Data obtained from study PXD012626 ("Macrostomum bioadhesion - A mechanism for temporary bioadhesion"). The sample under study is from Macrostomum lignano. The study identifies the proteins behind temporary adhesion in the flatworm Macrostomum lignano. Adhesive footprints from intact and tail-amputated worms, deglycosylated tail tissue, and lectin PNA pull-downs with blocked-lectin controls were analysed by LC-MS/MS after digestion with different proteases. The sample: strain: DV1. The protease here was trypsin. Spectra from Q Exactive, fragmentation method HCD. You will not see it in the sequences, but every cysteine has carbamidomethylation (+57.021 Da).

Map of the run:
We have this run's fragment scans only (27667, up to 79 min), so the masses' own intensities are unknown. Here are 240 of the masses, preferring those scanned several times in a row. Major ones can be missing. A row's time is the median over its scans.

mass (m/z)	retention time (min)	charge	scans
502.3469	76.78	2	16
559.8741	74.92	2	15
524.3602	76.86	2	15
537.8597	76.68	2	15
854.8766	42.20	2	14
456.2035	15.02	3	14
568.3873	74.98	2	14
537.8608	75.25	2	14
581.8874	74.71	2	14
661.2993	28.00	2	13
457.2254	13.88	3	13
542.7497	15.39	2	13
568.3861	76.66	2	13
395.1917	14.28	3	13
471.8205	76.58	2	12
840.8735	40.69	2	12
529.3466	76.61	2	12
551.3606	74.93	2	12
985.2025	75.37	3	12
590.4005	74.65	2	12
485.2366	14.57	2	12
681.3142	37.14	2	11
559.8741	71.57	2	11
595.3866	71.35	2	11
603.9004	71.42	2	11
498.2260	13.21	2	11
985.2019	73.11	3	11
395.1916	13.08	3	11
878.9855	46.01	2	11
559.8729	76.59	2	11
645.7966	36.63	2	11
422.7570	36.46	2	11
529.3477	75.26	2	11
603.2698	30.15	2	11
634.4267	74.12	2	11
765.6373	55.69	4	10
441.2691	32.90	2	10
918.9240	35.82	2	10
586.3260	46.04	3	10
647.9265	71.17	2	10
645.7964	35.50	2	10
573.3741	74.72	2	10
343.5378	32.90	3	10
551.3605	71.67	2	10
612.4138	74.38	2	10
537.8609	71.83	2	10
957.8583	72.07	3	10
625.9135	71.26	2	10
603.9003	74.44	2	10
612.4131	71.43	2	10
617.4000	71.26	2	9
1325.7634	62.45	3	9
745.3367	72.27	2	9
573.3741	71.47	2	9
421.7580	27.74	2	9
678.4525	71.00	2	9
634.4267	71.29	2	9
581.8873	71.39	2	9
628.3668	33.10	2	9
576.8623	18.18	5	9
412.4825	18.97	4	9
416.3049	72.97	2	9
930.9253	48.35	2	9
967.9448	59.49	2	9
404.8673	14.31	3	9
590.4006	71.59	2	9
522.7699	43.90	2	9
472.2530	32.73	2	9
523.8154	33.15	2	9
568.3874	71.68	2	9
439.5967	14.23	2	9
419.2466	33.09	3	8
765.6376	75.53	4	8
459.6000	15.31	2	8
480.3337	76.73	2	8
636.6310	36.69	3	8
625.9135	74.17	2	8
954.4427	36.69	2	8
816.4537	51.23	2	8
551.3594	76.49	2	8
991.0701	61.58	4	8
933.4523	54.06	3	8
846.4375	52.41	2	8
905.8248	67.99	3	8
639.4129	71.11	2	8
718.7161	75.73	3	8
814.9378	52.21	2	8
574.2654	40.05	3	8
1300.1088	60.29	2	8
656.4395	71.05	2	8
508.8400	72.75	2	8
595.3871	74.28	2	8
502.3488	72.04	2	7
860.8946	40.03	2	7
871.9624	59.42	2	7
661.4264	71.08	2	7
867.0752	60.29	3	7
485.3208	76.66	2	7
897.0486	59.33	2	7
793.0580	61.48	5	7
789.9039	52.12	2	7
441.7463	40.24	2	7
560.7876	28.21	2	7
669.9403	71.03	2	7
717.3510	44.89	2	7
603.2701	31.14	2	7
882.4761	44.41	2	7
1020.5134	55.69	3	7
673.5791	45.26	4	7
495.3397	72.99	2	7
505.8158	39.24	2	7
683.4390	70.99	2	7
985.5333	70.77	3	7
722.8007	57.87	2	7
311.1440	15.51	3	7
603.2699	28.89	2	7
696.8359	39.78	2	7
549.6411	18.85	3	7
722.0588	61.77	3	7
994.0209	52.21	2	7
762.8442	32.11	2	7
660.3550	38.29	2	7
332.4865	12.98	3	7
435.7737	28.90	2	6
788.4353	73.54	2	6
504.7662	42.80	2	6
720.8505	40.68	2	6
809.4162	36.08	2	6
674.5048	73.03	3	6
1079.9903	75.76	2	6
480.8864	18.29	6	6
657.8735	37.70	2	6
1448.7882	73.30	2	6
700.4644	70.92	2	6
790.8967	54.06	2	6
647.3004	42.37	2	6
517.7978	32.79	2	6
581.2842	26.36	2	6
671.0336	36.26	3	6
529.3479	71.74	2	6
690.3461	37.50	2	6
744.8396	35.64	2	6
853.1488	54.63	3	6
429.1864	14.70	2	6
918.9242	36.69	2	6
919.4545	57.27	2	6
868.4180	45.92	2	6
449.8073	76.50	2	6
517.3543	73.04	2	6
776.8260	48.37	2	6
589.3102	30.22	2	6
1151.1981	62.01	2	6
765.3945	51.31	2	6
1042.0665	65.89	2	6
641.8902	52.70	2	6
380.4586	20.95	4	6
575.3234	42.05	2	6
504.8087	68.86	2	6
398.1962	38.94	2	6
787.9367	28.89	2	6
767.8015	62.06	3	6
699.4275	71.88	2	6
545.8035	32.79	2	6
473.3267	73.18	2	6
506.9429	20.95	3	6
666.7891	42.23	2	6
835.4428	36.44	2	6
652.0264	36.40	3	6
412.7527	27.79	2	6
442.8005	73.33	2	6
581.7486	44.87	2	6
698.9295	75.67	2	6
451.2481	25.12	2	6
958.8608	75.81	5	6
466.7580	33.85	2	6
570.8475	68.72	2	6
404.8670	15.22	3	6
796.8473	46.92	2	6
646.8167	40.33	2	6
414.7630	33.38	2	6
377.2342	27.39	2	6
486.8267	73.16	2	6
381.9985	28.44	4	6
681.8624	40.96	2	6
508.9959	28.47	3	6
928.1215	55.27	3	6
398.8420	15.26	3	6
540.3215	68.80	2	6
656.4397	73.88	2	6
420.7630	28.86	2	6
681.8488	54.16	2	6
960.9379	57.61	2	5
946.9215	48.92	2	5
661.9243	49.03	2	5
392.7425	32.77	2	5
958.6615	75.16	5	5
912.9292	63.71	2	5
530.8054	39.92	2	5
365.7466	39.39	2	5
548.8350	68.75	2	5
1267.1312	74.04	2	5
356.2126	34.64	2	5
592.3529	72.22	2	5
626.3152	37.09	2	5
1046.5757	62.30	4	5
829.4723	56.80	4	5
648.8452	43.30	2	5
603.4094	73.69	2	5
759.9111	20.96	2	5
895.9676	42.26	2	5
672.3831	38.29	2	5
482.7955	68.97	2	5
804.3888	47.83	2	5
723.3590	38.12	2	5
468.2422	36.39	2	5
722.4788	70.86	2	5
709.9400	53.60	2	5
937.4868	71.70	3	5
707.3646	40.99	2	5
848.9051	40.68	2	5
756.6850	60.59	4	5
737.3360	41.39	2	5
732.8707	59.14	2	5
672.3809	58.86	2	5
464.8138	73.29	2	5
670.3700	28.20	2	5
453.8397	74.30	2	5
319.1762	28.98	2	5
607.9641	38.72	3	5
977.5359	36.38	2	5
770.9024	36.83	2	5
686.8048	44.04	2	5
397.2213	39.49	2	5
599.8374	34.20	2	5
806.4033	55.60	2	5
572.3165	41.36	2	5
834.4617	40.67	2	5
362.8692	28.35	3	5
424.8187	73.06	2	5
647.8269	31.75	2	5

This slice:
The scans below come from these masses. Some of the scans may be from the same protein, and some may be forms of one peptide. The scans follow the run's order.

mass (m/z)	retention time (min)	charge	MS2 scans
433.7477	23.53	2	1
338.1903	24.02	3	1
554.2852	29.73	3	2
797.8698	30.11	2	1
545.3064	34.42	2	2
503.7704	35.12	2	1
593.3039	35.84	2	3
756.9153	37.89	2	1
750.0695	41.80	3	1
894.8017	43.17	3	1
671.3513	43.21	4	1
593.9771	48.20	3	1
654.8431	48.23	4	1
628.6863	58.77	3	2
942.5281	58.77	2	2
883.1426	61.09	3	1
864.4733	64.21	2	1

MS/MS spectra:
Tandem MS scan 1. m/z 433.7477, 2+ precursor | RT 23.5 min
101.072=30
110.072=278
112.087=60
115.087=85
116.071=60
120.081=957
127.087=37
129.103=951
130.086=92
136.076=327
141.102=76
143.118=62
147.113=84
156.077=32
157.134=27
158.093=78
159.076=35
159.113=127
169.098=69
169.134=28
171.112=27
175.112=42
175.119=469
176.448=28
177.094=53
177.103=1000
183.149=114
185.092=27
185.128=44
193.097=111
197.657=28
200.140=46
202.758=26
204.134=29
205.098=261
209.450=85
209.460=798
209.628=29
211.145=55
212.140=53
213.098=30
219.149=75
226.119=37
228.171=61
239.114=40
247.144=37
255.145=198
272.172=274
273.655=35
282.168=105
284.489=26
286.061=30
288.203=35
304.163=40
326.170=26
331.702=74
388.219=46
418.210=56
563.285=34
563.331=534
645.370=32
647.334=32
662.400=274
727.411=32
Proposed peptides: none found

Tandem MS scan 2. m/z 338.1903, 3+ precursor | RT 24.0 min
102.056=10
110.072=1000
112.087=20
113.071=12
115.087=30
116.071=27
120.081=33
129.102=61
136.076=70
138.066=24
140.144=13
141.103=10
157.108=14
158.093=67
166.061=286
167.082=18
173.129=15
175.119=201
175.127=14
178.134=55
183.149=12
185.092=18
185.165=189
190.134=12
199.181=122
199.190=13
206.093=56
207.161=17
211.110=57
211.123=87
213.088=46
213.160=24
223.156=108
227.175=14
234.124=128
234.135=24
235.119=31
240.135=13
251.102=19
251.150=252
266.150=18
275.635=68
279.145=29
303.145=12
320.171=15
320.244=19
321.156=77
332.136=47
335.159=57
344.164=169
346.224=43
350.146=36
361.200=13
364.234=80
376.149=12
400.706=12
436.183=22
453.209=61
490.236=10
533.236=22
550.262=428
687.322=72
Proposed peptides:
  VIIHPDYR (confidence 0.99)
From: Peptidase S1 domain-containing protein (A0A1I8GT16)
Fragment assignments: y1 175.119; y3 453.209; y4 550.262; y4 2+ 275.635; y5 687.322; y5 2+ 344.164; y6 2+ 400.706; b2 213.160; y1-H2O 157.108; y1-NH3 158.093; y2-H2O 320.171; y2-NH3 321.156; y3-NH3 436.183; y4-NH3 533.236; y5-H2O 2+ 335.159; a2 185.165; int PD-CO 185.092; int II-CO 199.181; int PD 213.088; int IH-CO 223.156; int II 227.175; int HP 235.119; int IH 251.150; int HPD 350.146; int IIH 364.234; int PDY 376.149; immonium H 110.072; immonium R-NH3 112.087; immonium Y 136.076

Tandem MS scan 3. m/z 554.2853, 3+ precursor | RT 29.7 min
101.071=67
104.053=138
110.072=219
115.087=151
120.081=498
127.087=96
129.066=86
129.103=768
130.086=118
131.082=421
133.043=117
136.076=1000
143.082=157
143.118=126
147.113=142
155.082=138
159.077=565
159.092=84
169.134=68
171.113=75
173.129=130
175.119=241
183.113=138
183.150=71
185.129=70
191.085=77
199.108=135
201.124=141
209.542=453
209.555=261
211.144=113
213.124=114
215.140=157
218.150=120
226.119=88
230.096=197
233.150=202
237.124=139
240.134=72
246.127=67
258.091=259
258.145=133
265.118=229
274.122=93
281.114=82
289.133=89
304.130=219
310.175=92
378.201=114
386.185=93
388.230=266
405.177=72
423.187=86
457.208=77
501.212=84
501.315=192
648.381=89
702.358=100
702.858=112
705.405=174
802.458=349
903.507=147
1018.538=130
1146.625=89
Proposed peptides:
  SAVPCKDTPGFIVNR (confidence 0.99)
From: 3-hydroxyacyl-CoA dehydrogenase (BOX15_Mlig028036g2, A0A267GF02)
Fragment assignments: y1 175.119; y3 388.230; y4 501.315; y5 648.381; y6 705.405; y7 802.458; y8 903.507; y9 1018.538; y10 1146.625; y12 2+ 702.358; b2 159.077; b3 258.145; b3-H2O 240.134; a2 131.082; int PCK 386.185; int PCKD 501.212; immonium F 120.081; immonium C(cam) 133.043; y12 2+ isotope 702.858

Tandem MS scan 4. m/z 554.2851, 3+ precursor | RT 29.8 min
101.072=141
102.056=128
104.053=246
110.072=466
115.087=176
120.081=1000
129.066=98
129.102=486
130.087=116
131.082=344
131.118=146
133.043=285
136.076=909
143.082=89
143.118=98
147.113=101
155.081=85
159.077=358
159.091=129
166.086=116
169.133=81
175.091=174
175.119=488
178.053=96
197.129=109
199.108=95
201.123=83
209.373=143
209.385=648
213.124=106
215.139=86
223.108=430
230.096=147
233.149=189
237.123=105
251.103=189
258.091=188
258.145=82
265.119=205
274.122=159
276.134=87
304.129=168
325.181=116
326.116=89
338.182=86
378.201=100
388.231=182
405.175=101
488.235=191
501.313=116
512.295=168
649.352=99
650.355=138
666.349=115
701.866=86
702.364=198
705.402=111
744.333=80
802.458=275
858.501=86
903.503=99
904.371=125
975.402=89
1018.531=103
Same precursor as scan 3 and at about the same time. Shared peaks include that scan's y1, y3, y4, y6, y7, y8, y9 and y12 2+.
Proposed peptides:
  SAVPCKDTPGFIVNR (confidence 0.99)
From: 3-hydroxyacyl-CoA dehydrogenase (BOX15_Mlig028036g2, A0A267GF02)
Fragment assignments: y1 175.119; y3 388.231; y4 501.313; y6 705.402; y7 802.458; y8 903.503; y9 1018.531; y12 2+ 702.364; b2 159.077; b3 258.145; a2 131.082; immonium F 120.081; immonium C(cam) 133.043

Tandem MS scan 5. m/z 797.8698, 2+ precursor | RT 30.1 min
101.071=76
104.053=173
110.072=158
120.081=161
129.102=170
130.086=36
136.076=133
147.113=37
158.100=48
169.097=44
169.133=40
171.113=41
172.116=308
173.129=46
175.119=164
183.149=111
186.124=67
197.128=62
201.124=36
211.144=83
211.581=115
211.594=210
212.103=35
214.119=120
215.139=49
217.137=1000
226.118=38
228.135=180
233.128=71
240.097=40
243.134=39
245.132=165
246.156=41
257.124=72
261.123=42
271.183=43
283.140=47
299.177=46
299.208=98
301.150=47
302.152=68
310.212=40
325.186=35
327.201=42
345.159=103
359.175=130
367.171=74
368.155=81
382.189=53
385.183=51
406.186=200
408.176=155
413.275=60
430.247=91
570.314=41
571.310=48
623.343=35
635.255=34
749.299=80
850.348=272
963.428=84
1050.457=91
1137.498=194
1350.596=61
Proposed peptides:
  MIGGVSSITNNDCAR (confidence 0.99)
From: Peptidase S1 domain-containing protein (A0A1I8GT16)
Fragment assignments: y1 175.119; y2 246.156; y3 406.186; y5 635.255; y6 749.299; y7 850.348; y8 963.428; y9 1050.457; y10 1137.498; y13 1350.596; b2 245.132; b3 302.152; b4 359.175; a2 217.137; int IG 171.113; int SI-CO 173.129; int IT-H2O 197.128; int SI 201.124; int GGV 214.119; int IT 215.139; int IGG 228.135; int GGVS 301.150; int IGGV 327.201; immonium M 104.053

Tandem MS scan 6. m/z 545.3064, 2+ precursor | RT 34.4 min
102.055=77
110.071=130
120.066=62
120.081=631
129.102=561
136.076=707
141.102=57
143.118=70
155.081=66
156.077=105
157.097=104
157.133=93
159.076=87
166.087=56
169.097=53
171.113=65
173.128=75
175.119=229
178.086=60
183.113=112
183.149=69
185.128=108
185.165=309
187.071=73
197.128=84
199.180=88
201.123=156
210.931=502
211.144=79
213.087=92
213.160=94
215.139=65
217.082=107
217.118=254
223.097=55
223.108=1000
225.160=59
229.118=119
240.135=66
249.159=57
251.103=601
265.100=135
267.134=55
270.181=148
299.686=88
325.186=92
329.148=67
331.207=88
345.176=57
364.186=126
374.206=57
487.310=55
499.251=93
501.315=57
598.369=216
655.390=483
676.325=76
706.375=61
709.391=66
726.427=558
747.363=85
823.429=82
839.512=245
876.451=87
Proposed peptides:
  SYLAGPGGLVR (confidence 0.99)
From: glutamate synthase (NADH) (BOX15_Mlig011511g3, A0A267G1G9)
Fragment assignments: y1 175.119; y5 501.315; y6 598.369; y6 2+ 299.686; y7 655.390; y8 726.427; y9 839.512; b2 251.103; b3 364.186; a2 223.108; int GL-CO 143.118; int GP 155.081; int LA-CO 157.133; int GL 171.113; int LA 185.128; int LV-CO 185.165; int LV 213.160; int GLV 270.181; int PGGL 325.186; immonium Y 136.076

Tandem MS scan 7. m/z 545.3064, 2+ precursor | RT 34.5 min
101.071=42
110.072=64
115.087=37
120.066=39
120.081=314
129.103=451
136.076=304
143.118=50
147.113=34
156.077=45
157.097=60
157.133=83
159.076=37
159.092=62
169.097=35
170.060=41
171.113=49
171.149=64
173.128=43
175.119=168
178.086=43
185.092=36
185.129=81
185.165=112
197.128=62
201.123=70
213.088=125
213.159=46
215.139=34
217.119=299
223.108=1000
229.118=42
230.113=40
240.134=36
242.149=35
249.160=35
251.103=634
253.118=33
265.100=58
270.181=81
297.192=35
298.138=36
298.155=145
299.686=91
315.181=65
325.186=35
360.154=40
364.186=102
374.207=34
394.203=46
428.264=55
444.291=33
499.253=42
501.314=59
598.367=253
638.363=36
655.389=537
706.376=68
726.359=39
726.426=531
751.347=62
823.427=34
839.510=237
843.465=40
Same precursor as scan 6 and at about the same time. Shared peaks include that scan's b3, y1, y5, y6, y6 2+, y7, y8 and y9.
Proposed peptides:
  SYLAGPGGLVR (confidence 0.99)
From: glutamate synthase (NADH) (BOX15_Mlig011511g3, A0A267G1G9)
Fragment assignments: y1 175.119; y4 444.291; y5 501.314; y6 598.367; y6 2+ 299.686; y7 655.389; y8 726.426; y9 839.510; b2 251.103; b3 364.186; y7-NH3 638.363; a2 223.108; int GL-CO 143.118; int LA-CO 157.133; int GL 171.113; int LA 185.129; int LV-CO 185.165; int LV 213.159; int LAG 242.149; int GLV 270.181; int PGGL 325.186; immonium Y 136.076

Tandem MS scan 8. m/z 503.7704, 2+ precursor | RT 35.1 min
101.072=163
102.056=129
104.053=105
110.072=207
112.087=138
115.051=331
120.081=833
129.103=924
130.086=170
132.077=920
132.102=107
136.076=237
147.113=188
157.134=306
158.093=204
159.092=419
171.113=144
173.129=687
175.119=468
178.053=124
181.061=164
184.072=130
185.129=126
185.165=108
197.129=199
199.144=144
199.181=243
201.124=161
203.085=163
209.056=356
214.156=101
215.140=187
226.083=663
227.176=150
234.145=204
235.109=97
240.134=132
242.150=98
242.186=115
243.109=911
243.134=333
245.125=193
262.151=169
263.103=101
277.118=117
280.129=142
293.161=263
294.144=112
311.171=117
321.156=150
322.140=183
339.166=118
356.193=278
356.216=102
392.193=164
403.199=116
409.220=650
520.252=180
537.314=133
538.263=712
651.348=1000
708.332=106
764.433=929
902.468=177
Proposed peptides:
  NQLLEFSR (confidence 0.99)
From: 3-hydroxyacyl-CoA dehydrogenase (BOX15_Mlig028036g2, A0A267GF02)
Fragment assignments: y1 175.119; y2 262.151; y3 409.220; y4 538.263; y5 651.348; y6 764.433; b2 243.109; b3 356.193; y1-NH3 158.093; y2-NH3 245.125; y3-NH3 392.193; y4-H2O 520.252; b2-NH3 226.083; b3-NH3 339.166; int LL-CO 199.181; int QL-CO 214.156; int LE-CO 215.140; int LL 227.176; int FS 235.109; int QL 242.150; int LE 243.134; int EF 277.118; int LLE 356.216; immonium Q 101.072; immonium E 102.056; immonium R-NH3 112.087; immonium F 120.081

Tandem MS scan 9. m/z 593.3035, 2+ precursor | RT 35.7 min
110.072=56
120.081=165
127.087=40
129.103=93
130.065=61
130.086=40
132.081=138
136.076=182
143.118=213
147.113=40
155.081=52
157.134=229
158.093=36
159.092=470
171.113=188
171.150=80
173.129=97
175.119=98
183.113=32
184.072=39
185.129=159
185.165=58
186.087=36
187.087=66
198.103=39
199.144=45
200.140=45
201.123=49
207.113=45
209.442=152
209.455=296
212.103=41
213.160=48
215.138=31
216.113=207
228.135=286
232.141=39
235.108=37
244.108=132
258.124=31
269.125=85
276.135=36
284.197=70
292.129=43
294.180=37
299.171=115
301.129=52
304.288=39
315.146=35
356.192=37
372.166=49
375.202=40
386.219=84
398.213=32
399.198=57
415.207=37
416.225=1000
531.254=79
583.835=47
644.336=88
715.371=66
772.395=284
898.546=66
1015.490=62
Proposed peptides:
  VAGWGAIDPSGR (confidence 0.99)
From: Peptidase S1 domain-containing protein (A0A1I8GT16)
Fragment assignments: y1 175.119; y2 232.141; y4 416.225; y5 531.254; y6 644.336; y7 715.371; y8 772.395; y10 1015.490; b2 171.113; b3 228.135; y1-NH3 158.093; y4-H2O 398.213; y4-NH3 399.198; a2 143.118; a3 200.140; int AI-CO 157.134; int AI 185.129; int GW-CO 216.113; int GW 244.108; int GWG 301.129; int AGW 315.146; int AGWG 372.166; immonium W 159.092

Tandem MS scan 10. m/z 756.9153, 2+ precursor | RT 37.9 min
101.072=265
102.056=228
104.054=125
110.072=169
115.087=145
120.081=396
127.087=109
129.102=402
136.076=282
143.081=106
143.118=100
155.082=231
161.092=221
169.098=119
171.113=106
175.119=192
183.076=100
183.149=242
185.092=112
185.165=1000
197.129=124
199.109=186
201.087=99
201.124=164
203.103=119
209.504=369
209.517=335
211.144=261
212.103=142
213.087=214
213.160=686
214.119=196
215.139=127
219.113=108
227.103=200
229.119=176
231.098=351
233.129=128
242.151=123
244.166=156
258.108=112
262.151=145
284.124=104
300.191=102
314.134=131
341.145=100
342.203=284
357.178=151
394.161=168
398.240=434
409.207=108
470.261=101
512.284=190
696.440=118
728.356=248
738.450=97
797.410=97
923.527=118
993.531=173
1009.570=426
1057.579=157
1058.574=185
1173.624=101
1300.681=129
Proposed peptides:
  LVEVVRTPDITEAA (confidence 0.50)
From: 3-hydroxyacyl-CoA dehydrogenase (BOX15_Mlig028036g2, A0A267GF02), if the peptide is right
Fragment assignments: y2 161.092; y12 1300.681; b2 213.160; b3 342.203; b6 696.440; b9 1009.570; y2-H2O 143.081; a2 185.165; int TPD 314.134; immonium E 102.056

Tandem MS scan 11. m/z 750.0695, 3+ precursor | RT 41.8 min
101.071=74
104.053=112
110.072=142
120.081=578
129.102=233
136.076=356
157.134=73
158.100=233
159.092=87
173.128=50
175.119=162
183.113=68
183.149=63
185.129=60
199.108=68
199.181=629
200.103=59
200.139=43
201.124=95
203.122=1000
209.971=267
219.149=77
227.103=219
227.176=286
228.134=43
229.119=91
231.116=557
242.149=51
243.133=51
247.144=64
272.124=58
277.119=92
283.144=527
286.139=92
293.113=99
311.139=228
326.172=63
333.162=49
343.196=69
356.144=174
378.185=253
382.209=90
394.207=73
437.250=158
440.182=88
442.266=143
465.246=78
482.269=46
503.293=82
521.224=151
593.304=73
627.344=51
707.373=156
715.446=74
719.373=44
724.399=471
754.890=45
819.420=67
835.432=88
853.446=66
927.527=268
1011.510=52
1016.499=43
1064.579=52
Proposed peptides:
  LIIDGVEASTGQHPDLVSLQR (confidence 0.90)
From: Peptidase S1 domain-containing protein (A0A1I8GT16)
Fragment assignments: y1 175.119; y4 503.293; y6 715.446; y8 927.527; y9 1064.579; y13 2+ 719.373; y14 2+ 754.890; y15 2+ 819.420; y19 2+ 1011.510; b2 227.176; a2 199.181; immonium Q 101.071; immonium H 110.072

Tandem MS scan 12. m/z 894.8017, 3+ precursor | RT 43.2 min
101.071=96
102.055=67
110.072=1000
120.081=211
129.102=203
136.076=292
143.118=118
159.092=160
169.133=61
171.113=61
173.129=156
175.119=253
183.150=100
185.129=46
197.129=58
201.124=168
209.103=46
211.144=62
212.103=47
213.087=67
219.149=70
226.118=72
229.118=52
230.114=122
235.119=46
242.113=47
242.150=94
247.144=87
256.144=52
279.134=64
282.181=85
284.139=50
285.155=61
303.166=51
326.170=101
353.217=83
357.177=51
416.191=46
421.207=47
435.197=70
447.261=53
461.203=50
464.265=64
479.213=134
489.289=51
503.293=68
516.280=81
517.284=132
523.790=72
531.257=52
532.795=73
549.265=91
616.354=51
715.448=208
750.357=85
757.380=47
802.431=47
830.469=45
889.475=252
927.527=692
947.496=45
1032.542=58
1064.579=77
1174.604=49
Compared with scan 11, this peptide measures about 434.20 Da heavier. Recurring here: scan 11's y1, y4, y6, y8 and y9.
Proposed peptides:
  YDRLIIDGVEASTGQHPDLVSLQR (confidence 0.90)
From: Peptidase S1 domain-containing protein (A0A1I8GT16)
Fragment assignments: y1 175.119; y4 503.293; y6 715.448; y7 830.469; y8 927.527; y8 2+ 464.265; y9 1064.579; y9 2+ 532.795; b3 435.197; b7 889.475; b10 1174.604; y9-H2O 2+ 523.790; b4-NH3 531.257; int SL-CO 173.129; int SL 201.124; int PD 213.087; int ID 229.118; int HP 235.119; int LQ 242.150; int PDL 326.170; int GVEA 357.177; immonium Q 101.071; immonium E 102.055; immonium H 110.072; immonium Y 136.076

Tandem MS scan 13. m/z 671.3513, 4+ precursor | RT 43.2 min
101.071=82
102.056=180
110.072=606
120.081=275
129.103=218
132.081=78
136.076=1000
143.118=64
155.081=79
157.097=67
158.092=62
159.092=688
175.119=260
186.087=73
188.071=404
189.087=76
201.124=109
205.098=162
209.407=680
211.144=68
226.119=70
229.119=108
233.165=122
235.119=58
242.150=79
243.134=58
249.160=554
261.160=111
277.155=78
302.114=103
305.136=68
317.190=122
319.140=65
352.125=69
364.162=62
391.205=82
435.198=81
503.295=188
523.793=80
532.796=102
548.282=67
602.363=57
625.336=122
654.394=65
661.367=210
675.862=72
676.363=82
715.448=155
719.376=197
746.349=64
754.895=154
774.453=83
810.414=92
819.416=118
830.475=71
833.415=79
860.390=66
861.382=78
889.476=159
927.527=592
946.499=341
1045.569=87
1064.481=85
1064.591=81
The same neutral mass as scan 12, at another charge and at about the same time. Shared peaks include that scan's b7, y1, y4, y6, y7, y8, y9 and y9 2+.
Proposed peptides:
  YDRLIIDGVEASTGQHPDLVSLQR (confidence 0.99)
From: Peptidase S1 domain-containing protein (A0A1I8GT16)
Fragment assignments: y1 175.119; y4 503.295; y5 602.363; y6 715.448; y7 830.475; y8 927.527; y9 1064.591; y9 2+ 532.796; y11 2+ 625.336; y12 2+ 675.862; y13 2+ 719.376; y14 2+ 754.895; y15 2+ 819.416; b3 435.198; b4 548.282; b5 661.367; b6 774.453; b7 889.476; b8 946.499; b9 1045.569; y1-NH3 158.092; y9-H2O 2+ 523.793; y15-H2O 2+ 810.414; int GV-CO 129.103; int GV 157.097; int GQ 186.087; int ST 189.087; int SL 201.124; int ID 229.119; int HP 235.119; int LQ 242.150; immonium Q 101.071; immonium E 102.056; immonium H 110.072; immonium Y 136.076; y12 2+ isotope 676.363

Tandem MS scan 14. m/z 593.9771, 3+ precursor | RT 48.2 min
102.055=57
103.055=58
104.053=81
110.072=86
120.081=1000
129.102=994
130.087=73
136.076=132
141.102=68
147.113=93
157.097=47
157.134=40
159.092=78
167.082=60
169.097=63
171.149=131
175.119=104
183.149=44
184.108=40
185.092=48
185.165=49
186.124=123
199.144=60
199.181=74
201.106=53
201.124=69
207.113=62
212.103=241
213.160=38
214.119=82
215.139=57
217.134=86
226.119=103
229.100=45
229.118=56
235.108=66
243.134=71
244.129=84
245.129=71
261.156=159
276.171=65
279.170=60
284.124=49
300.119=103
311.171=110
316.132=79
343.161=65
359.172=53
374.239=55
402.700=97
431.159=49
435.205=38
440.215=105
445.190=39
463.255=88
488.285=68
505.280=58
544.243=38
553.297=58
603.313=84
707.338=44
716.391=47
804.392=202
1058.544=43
Proposed peptides:
  FPNVELFKPSDMLNK as its M+1 isotope (confidence 0.99)
From: 3-hydroxyacyl-CoA dehydrogenase (BOX15_Mlig028036g2, A0A267GF02)
Fragment assignments: y1 147.113; y2 261.156; y3 374.239; y4 505.280; y6 707.338; y7 804.392; y7 2+ 402.700; b2 245.129; b3 359.172; y1-H2O 129.102; y1-NH3 130.087; y2-NH3 244.129; a2 217.134; int PSD 300.119; int PNV 311.171; int NVE 343.161; int PSDM 431.159; int PNVE 440.215; int PSDML 544.243; int PNVEL 553.297; immonium E 102.055; immonium M 104.053; immonium F 120.081

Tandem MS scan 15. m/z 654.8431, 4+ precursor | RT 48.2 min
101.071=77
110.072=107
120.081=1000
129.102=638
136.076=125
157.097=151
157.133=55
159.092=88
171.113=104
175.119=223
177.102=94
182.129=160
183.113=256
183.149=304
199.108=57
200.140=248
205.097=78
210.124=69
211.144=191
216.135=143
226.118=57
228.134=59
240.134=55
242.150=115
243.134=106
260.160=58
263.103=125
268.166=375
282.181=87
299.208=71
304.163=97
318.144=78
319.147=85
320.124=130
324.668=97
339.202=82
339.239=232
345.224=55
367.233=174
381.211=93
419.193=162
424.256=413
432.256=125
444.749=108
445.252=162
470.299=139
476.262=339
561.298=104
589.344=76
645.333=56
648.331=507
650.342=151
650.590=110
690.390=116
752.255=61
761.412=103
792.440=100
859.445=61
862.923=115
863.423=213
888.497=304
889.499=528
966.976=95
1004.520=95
Proposed peptides: unassigned

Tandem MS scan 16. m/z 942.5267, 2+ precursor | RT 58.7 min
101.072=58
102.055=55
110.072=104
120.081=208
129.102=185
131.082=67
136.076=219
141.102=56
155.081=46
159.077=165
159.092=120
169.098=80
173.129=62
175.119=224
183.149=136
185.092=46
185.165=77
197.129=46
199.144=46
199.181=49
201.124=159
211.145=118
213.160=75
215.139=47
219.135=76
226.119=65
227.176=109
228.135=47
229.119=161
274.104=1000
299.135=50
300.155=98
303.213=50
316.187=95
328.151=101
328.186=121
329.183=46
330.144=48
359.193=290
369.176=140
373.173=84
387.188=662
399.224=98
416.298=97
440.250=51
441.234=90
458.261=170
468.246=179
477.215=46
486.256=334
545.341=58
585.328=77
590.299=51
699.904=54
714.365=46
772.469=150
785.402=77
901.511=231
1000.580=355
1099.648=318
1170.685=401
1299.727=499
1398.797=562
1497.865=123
Proposed peptides:
  SADLVVEAVVENLELKR (confidence 0.99)
From: 3-hydroxyacyl-CoA dehydrogenase (BOX15_Mlig028036g2, A0A267GF02)
Fragment assignments: y1 175.119; y2 303.213; y3 416.298; y4 545.341; y6 772.469; y7 901.511; y8 1000.580; y9 1099.648; y10 1170.685; y11 1299.727; y12 1398.797; y12 2+ 699.904; y13 1497.865; b2 159.077; b3 274.104; b4 387.188; b5 486.256; b6 585.328; b7 714.365; b8 785.402; b4-H2O 369.176; b5-H2O 468.246; a2 131.082; a4 359.193; a5 458.261; int LV-CO 185.165; int VV 199.144; int DL-CO 201.124; int LV 213.160; int NL 228.135; int DL 229.119; int ADL 300.155; int DLV 328.186; int ADLV 399.224; immonium E 102.055

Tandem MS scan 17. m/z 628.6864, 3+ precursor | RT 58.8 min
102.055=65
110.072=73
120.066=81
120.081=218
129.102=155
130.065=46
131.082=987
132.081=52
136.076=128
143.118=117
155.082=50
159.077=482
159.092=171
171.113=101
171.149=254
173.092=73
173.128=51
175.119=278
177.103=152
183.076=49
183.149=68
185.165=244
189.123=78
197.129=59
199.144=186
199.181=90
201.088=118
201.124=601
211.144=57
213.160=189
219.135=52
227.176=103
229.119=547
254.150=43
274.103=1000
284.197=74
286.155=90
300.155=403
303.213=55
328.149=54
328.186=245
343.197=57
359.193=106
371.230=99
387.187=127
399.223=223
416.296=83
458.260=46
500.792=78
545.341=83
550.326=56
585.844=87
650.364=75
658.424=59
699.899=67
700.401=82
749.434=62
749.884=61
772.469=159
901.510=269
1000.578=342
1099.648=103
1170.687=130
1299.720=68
The same neutral mass as scan 16, in a different charge state and at about the same time. Shared peaks include that scan's y4, y6, y7, y8, y9, y10, y11 and y12 2+.
Proposed peptides:
  SADLVVEAVVENLELKR (confidence 0.99)
From: 3-hydroxyacyl-CoA dehydrogenase (BOX15_Mlig028036g2, A0A267GF02)
Fragment assignments: y1 175.119; y2 303.213; y3 416.296; y4 545.341; y5 658.424; y6 772.469; y7 901.510; y8 1000.578; y8 2+ 500.792; y9 1099.648; y9 2+ 550.326; y10 1170.687; y10 2+ 585.844; y11 1299.720; y11 2+ 650.364; y12 2+ 699.899; y13 2+ 749.434; b2 159.077; b3 274.103; b4 387.187; a2 131.082; a4 359.193; int AV-CO 143.118; int AV 171.113; int VV-CO 171.149; int EA-CO 173.092; int EA-H2O 183.076; int LV-CO 185.165; int VV 199.144; int EA 201.088; int DL-CO 201.124; int LV 213.160; int DL 229.119; int ADL 300.155; int DLV 328.186; int ELK 371.230; int ADLV 399.223; immonium E 102.055; y12 2+ isotope 700.401

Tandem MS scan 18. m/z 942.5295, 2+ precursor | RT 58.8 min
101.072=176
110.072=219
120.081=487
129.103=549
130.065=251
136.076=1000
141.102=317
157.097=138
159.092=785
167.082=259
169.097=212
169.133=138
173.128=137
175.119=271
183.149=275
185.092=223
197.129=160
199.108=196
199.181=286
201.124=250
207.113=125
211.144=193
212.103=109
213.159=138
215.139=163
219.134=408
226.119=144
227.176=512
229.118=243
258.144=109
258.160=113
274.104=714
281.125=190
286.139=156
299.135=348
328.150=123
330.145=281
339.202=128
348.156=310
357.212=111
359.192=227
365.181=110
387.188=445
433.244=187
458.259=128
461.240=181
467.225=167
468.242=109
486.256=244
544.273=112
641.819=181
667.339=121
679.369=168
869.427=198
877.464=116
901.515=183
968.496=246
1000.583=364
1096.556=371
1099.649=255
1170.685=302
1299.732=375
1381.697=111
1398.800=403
Same precursor as scan 16 and at about the same time. Recurring here: that scan's b5, y1, y7, y8, y9, y10, y11 and y12.
Proposed peptides:
  SADLVVEAVVENLELKR (confidence 0.99)
From: 3-hydroxyacyl-CoA dehydrogenase (BOX15_Mlig028036g2, A0A267GF02)
Fragment assignments: y1 175.119; y7 901.515; y8 1000.583; y9 1099.649; y10 1170.685; y11 1299.732; y12 1398.800; b3 274.104; b4 387.188; b5 486.256; b5-H2O 468.242; a4 359.192; a5 458.259

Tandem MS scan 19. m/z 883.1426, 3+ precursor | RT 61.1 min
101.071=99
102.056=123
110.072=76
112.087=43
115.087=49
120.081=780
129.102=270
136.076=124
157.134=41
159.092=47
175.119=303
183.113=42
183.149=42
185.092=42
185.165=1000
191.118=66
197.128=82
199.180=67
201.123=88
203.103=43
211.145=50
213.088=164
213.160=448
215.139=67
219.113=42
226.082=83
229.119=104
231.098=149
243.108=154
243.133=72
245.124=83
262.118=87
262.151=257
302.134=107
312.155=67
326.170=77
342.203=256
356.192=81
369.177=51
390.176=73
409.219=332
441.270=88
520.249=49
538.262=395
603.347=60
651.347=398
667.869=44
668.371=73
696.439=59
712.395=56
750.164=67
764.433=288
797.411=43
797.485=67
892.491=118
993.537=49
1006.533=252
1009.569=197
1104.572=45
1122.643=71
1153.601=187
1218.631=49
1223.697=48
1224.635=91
Relative to scan 8, the neutral mass is about 1640.88 Da heavier. Shared peaks include scan 8's y1, y2, y3, y4, y5 and y6.
Proposed peptides:
  LVEVVRTPDITEAAFNQLLEFSR (confidence 0.99)
From: 3-hydroxyacyl-CoA dehydrogenase (BOX15_Mlig028036g2, A0A267GF02)
Fragment assignments: y1 175.119; y2 262.151; y3 409.219; y4 538.262; y5 651.347; y6 764.433; y7 892.491; y8 1006.533; y9 1153.601; y10 1224.635; b2 213.160; b3 342.203; b4 441.270; b6 696.439; b7 797.485; b9 1009.569; b10 1122.643; b11 1223.697; b13 2+ 712.395; y2-NH3 245.124; y4-H2O 520.249; b11-H2O 2+ 603.347; b12-H2O 2+ 667.869; a2 185.165; int PD-CO 185.092; int AF-CO 191.118; int IT-H2O 197.128; int VE-CO 201.123; int TE-CO 203.103; int PD 213.088; int IT 215.139; int AF 219.113; int VE 229.119; int TE 231.098; int NQ 243.108; int LE 243.133; int FN 262.118; int TEA 302.134; int PDI 326.170; int NQL 356.192; int FNQ 390.176; immonium Q 101.071; immonium E 102.056; immonium R-NH3 112.087; immonium F 120.081

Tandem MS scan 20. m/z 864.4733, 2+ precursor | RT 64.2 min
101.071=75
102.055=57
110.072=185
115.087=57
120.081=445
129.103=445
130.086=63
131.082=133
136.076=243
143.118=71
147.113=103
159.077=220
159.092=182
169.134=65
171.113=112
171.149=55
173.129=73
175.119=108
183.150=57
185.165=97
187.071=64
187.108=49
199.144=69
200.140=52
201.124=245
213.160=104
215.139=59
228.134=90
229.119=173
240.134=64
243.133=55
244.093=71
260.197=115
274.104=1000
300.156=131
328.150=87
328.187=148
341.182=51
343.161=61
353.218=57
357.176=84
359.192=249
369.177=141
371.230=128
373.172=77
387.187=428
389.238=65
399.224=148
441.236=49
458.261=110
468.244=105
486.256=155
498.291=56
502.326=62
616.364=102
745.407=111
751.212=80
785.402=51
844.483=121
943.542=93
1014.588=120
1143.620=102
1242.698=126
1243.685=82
Compared with scan 17, this peptide measures about 156.11 Da lighter. Recurring here: that scan's b2, b3 and b4. Moved by the same mass: that scan's y2 to 147.113 (y1 here), y3 to 260.197 (y2 here), y4 to 389.238 (y3 here), y5 to 502.326 (y4 here), y6 to 616.364 (y5 here).
Proposed peptides:
  SADLVVEAVVENLELK (confidence 0.99)
From: 3-hydroxyacyl-CoA dehydrogenase (BOX15_Mlig028036g2, A0A267GF02)
Fragment assignments: y1 147.113; y2 260.197; y3 389.238; y4 502.326; y5 616.364; y6 745.407; y7 844.483; y8 943.542; y9 1014.588; y10 1143.620; y11 1242.698; b2 159.077; b3 274.104; b4 387.187; b5 486.256; b8 785.402; y1-H2O 129.103; y1-NH3 130.086; y3-H2O 371.230; b4-H2O 369.177; b5-H2O 468.244; a2 131.082; a4 359.192; a5 458.261; int AV-CO 143.118; int AV 171.113; int VV-CO 171.149; int LV-CO 185.165; int AD 187.071; int VV 199.144; int NL-CO 200.140; int DL-CO 201.124; int LV 213.160; int LE-CO 215.139; int NL 228.134; int DL 229.119; int LE 243.133; int EN 244.093; int ADL 300.156; int DLV 328.187; int VEN 343.161; int ENL 357.176; int ADLV 399.224; immonium E 102.055

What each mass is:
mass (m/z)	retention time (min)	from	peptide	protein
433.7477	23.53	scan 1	not assigned	-
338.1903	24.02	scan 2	VIIHPDYR	Peptidase S1 domain-containing protein (A0A1I8GT16)
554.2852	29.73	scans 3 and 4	SAVPCKDTPGFIVNR	3-hydroxyacyl-CoA dehydrogenase (A0A267GF02)
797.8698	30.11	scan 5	MIGGVSSITNNDCAR	Peptidase S1 domain-containing protein (A0A1I8GT16)
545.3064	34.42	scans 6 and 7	SYLAGPGGLVR	glutamate synthase (NADH) (A0A267G1G9)
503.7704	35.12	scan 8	NQLLEFSR	3-hydroxyacyl-CoA dehydrogenase (A0A267GF02)
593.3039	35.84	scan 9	VAGWGAIDPSGR	Peptidase S1 domain-containing protein (A0A1I8GT16)
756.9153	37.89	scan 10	LVEVVRTPDITEAA (uncertain)	3-hydroxyacyl-CoA dehydrogenase (A0A267GF02), if the peptide is right
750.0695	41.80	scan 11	LIIDGVEASTGQHPDLVSLQR	Peptidase S1 domain-containing protein (A0A1I8GT16)
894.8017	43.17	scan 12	YDRLIIDGVEASTGQHPDLVSLQR	Peptidase S1 domain-containing protein (A0A1I8GT16)
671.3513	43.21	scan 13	YDRLIIDGVEASTGQHPDLVSLQR	Peptidase S1 domain-containing protein (A0A1I8GT16)
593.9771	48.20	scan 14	FPNVELFKPSDMLNK as its M+1 isotope	3-hydroxyacyl-CoA dehydrogenase (A0A267GF02)
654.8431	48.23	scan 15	not assigned	-
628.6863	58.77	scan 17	SADLVVEAVVENLELKR	3-hydroxyacyl-CoA dehydrogenase (A0A267GF02)
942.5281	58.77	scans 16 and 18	SADLVVEAVVENLELKR	3-hydroxyacyl-CoA dehydrogenase (A0A267GF02)
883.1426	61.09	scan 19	LVEVVRTPDITEAAFNQLLEFSR	3-hydroxyacyl-CoA dehydrogenase (A0A267GF02)
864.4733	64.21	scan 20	SADLVVEAVVENLELK	3-hydroxyacyl-CoA dehydrogenase (A0A267GF02)

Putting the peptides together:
- Scans 2, 5, 9, 11, 12 and 13: 5 peptides of Peptidase S1 domain-containing protein (A0A1I8GT16). These scans cover residues 16-39, 96-103, 151-162 and 169-183 of its 259 residues.
- Scans 3, 4, 8, 14, 16, 17, 18, 19 and 20: 6 peptides of 3-hydroxyacyl-CoA dehydrogenase (BOX15_Mlig028036g2, A0A267GF02). These scans cover residues 108-124, 177-199, 204-218 and 278-292 of its 317 residues. Scan 10 may belong here too.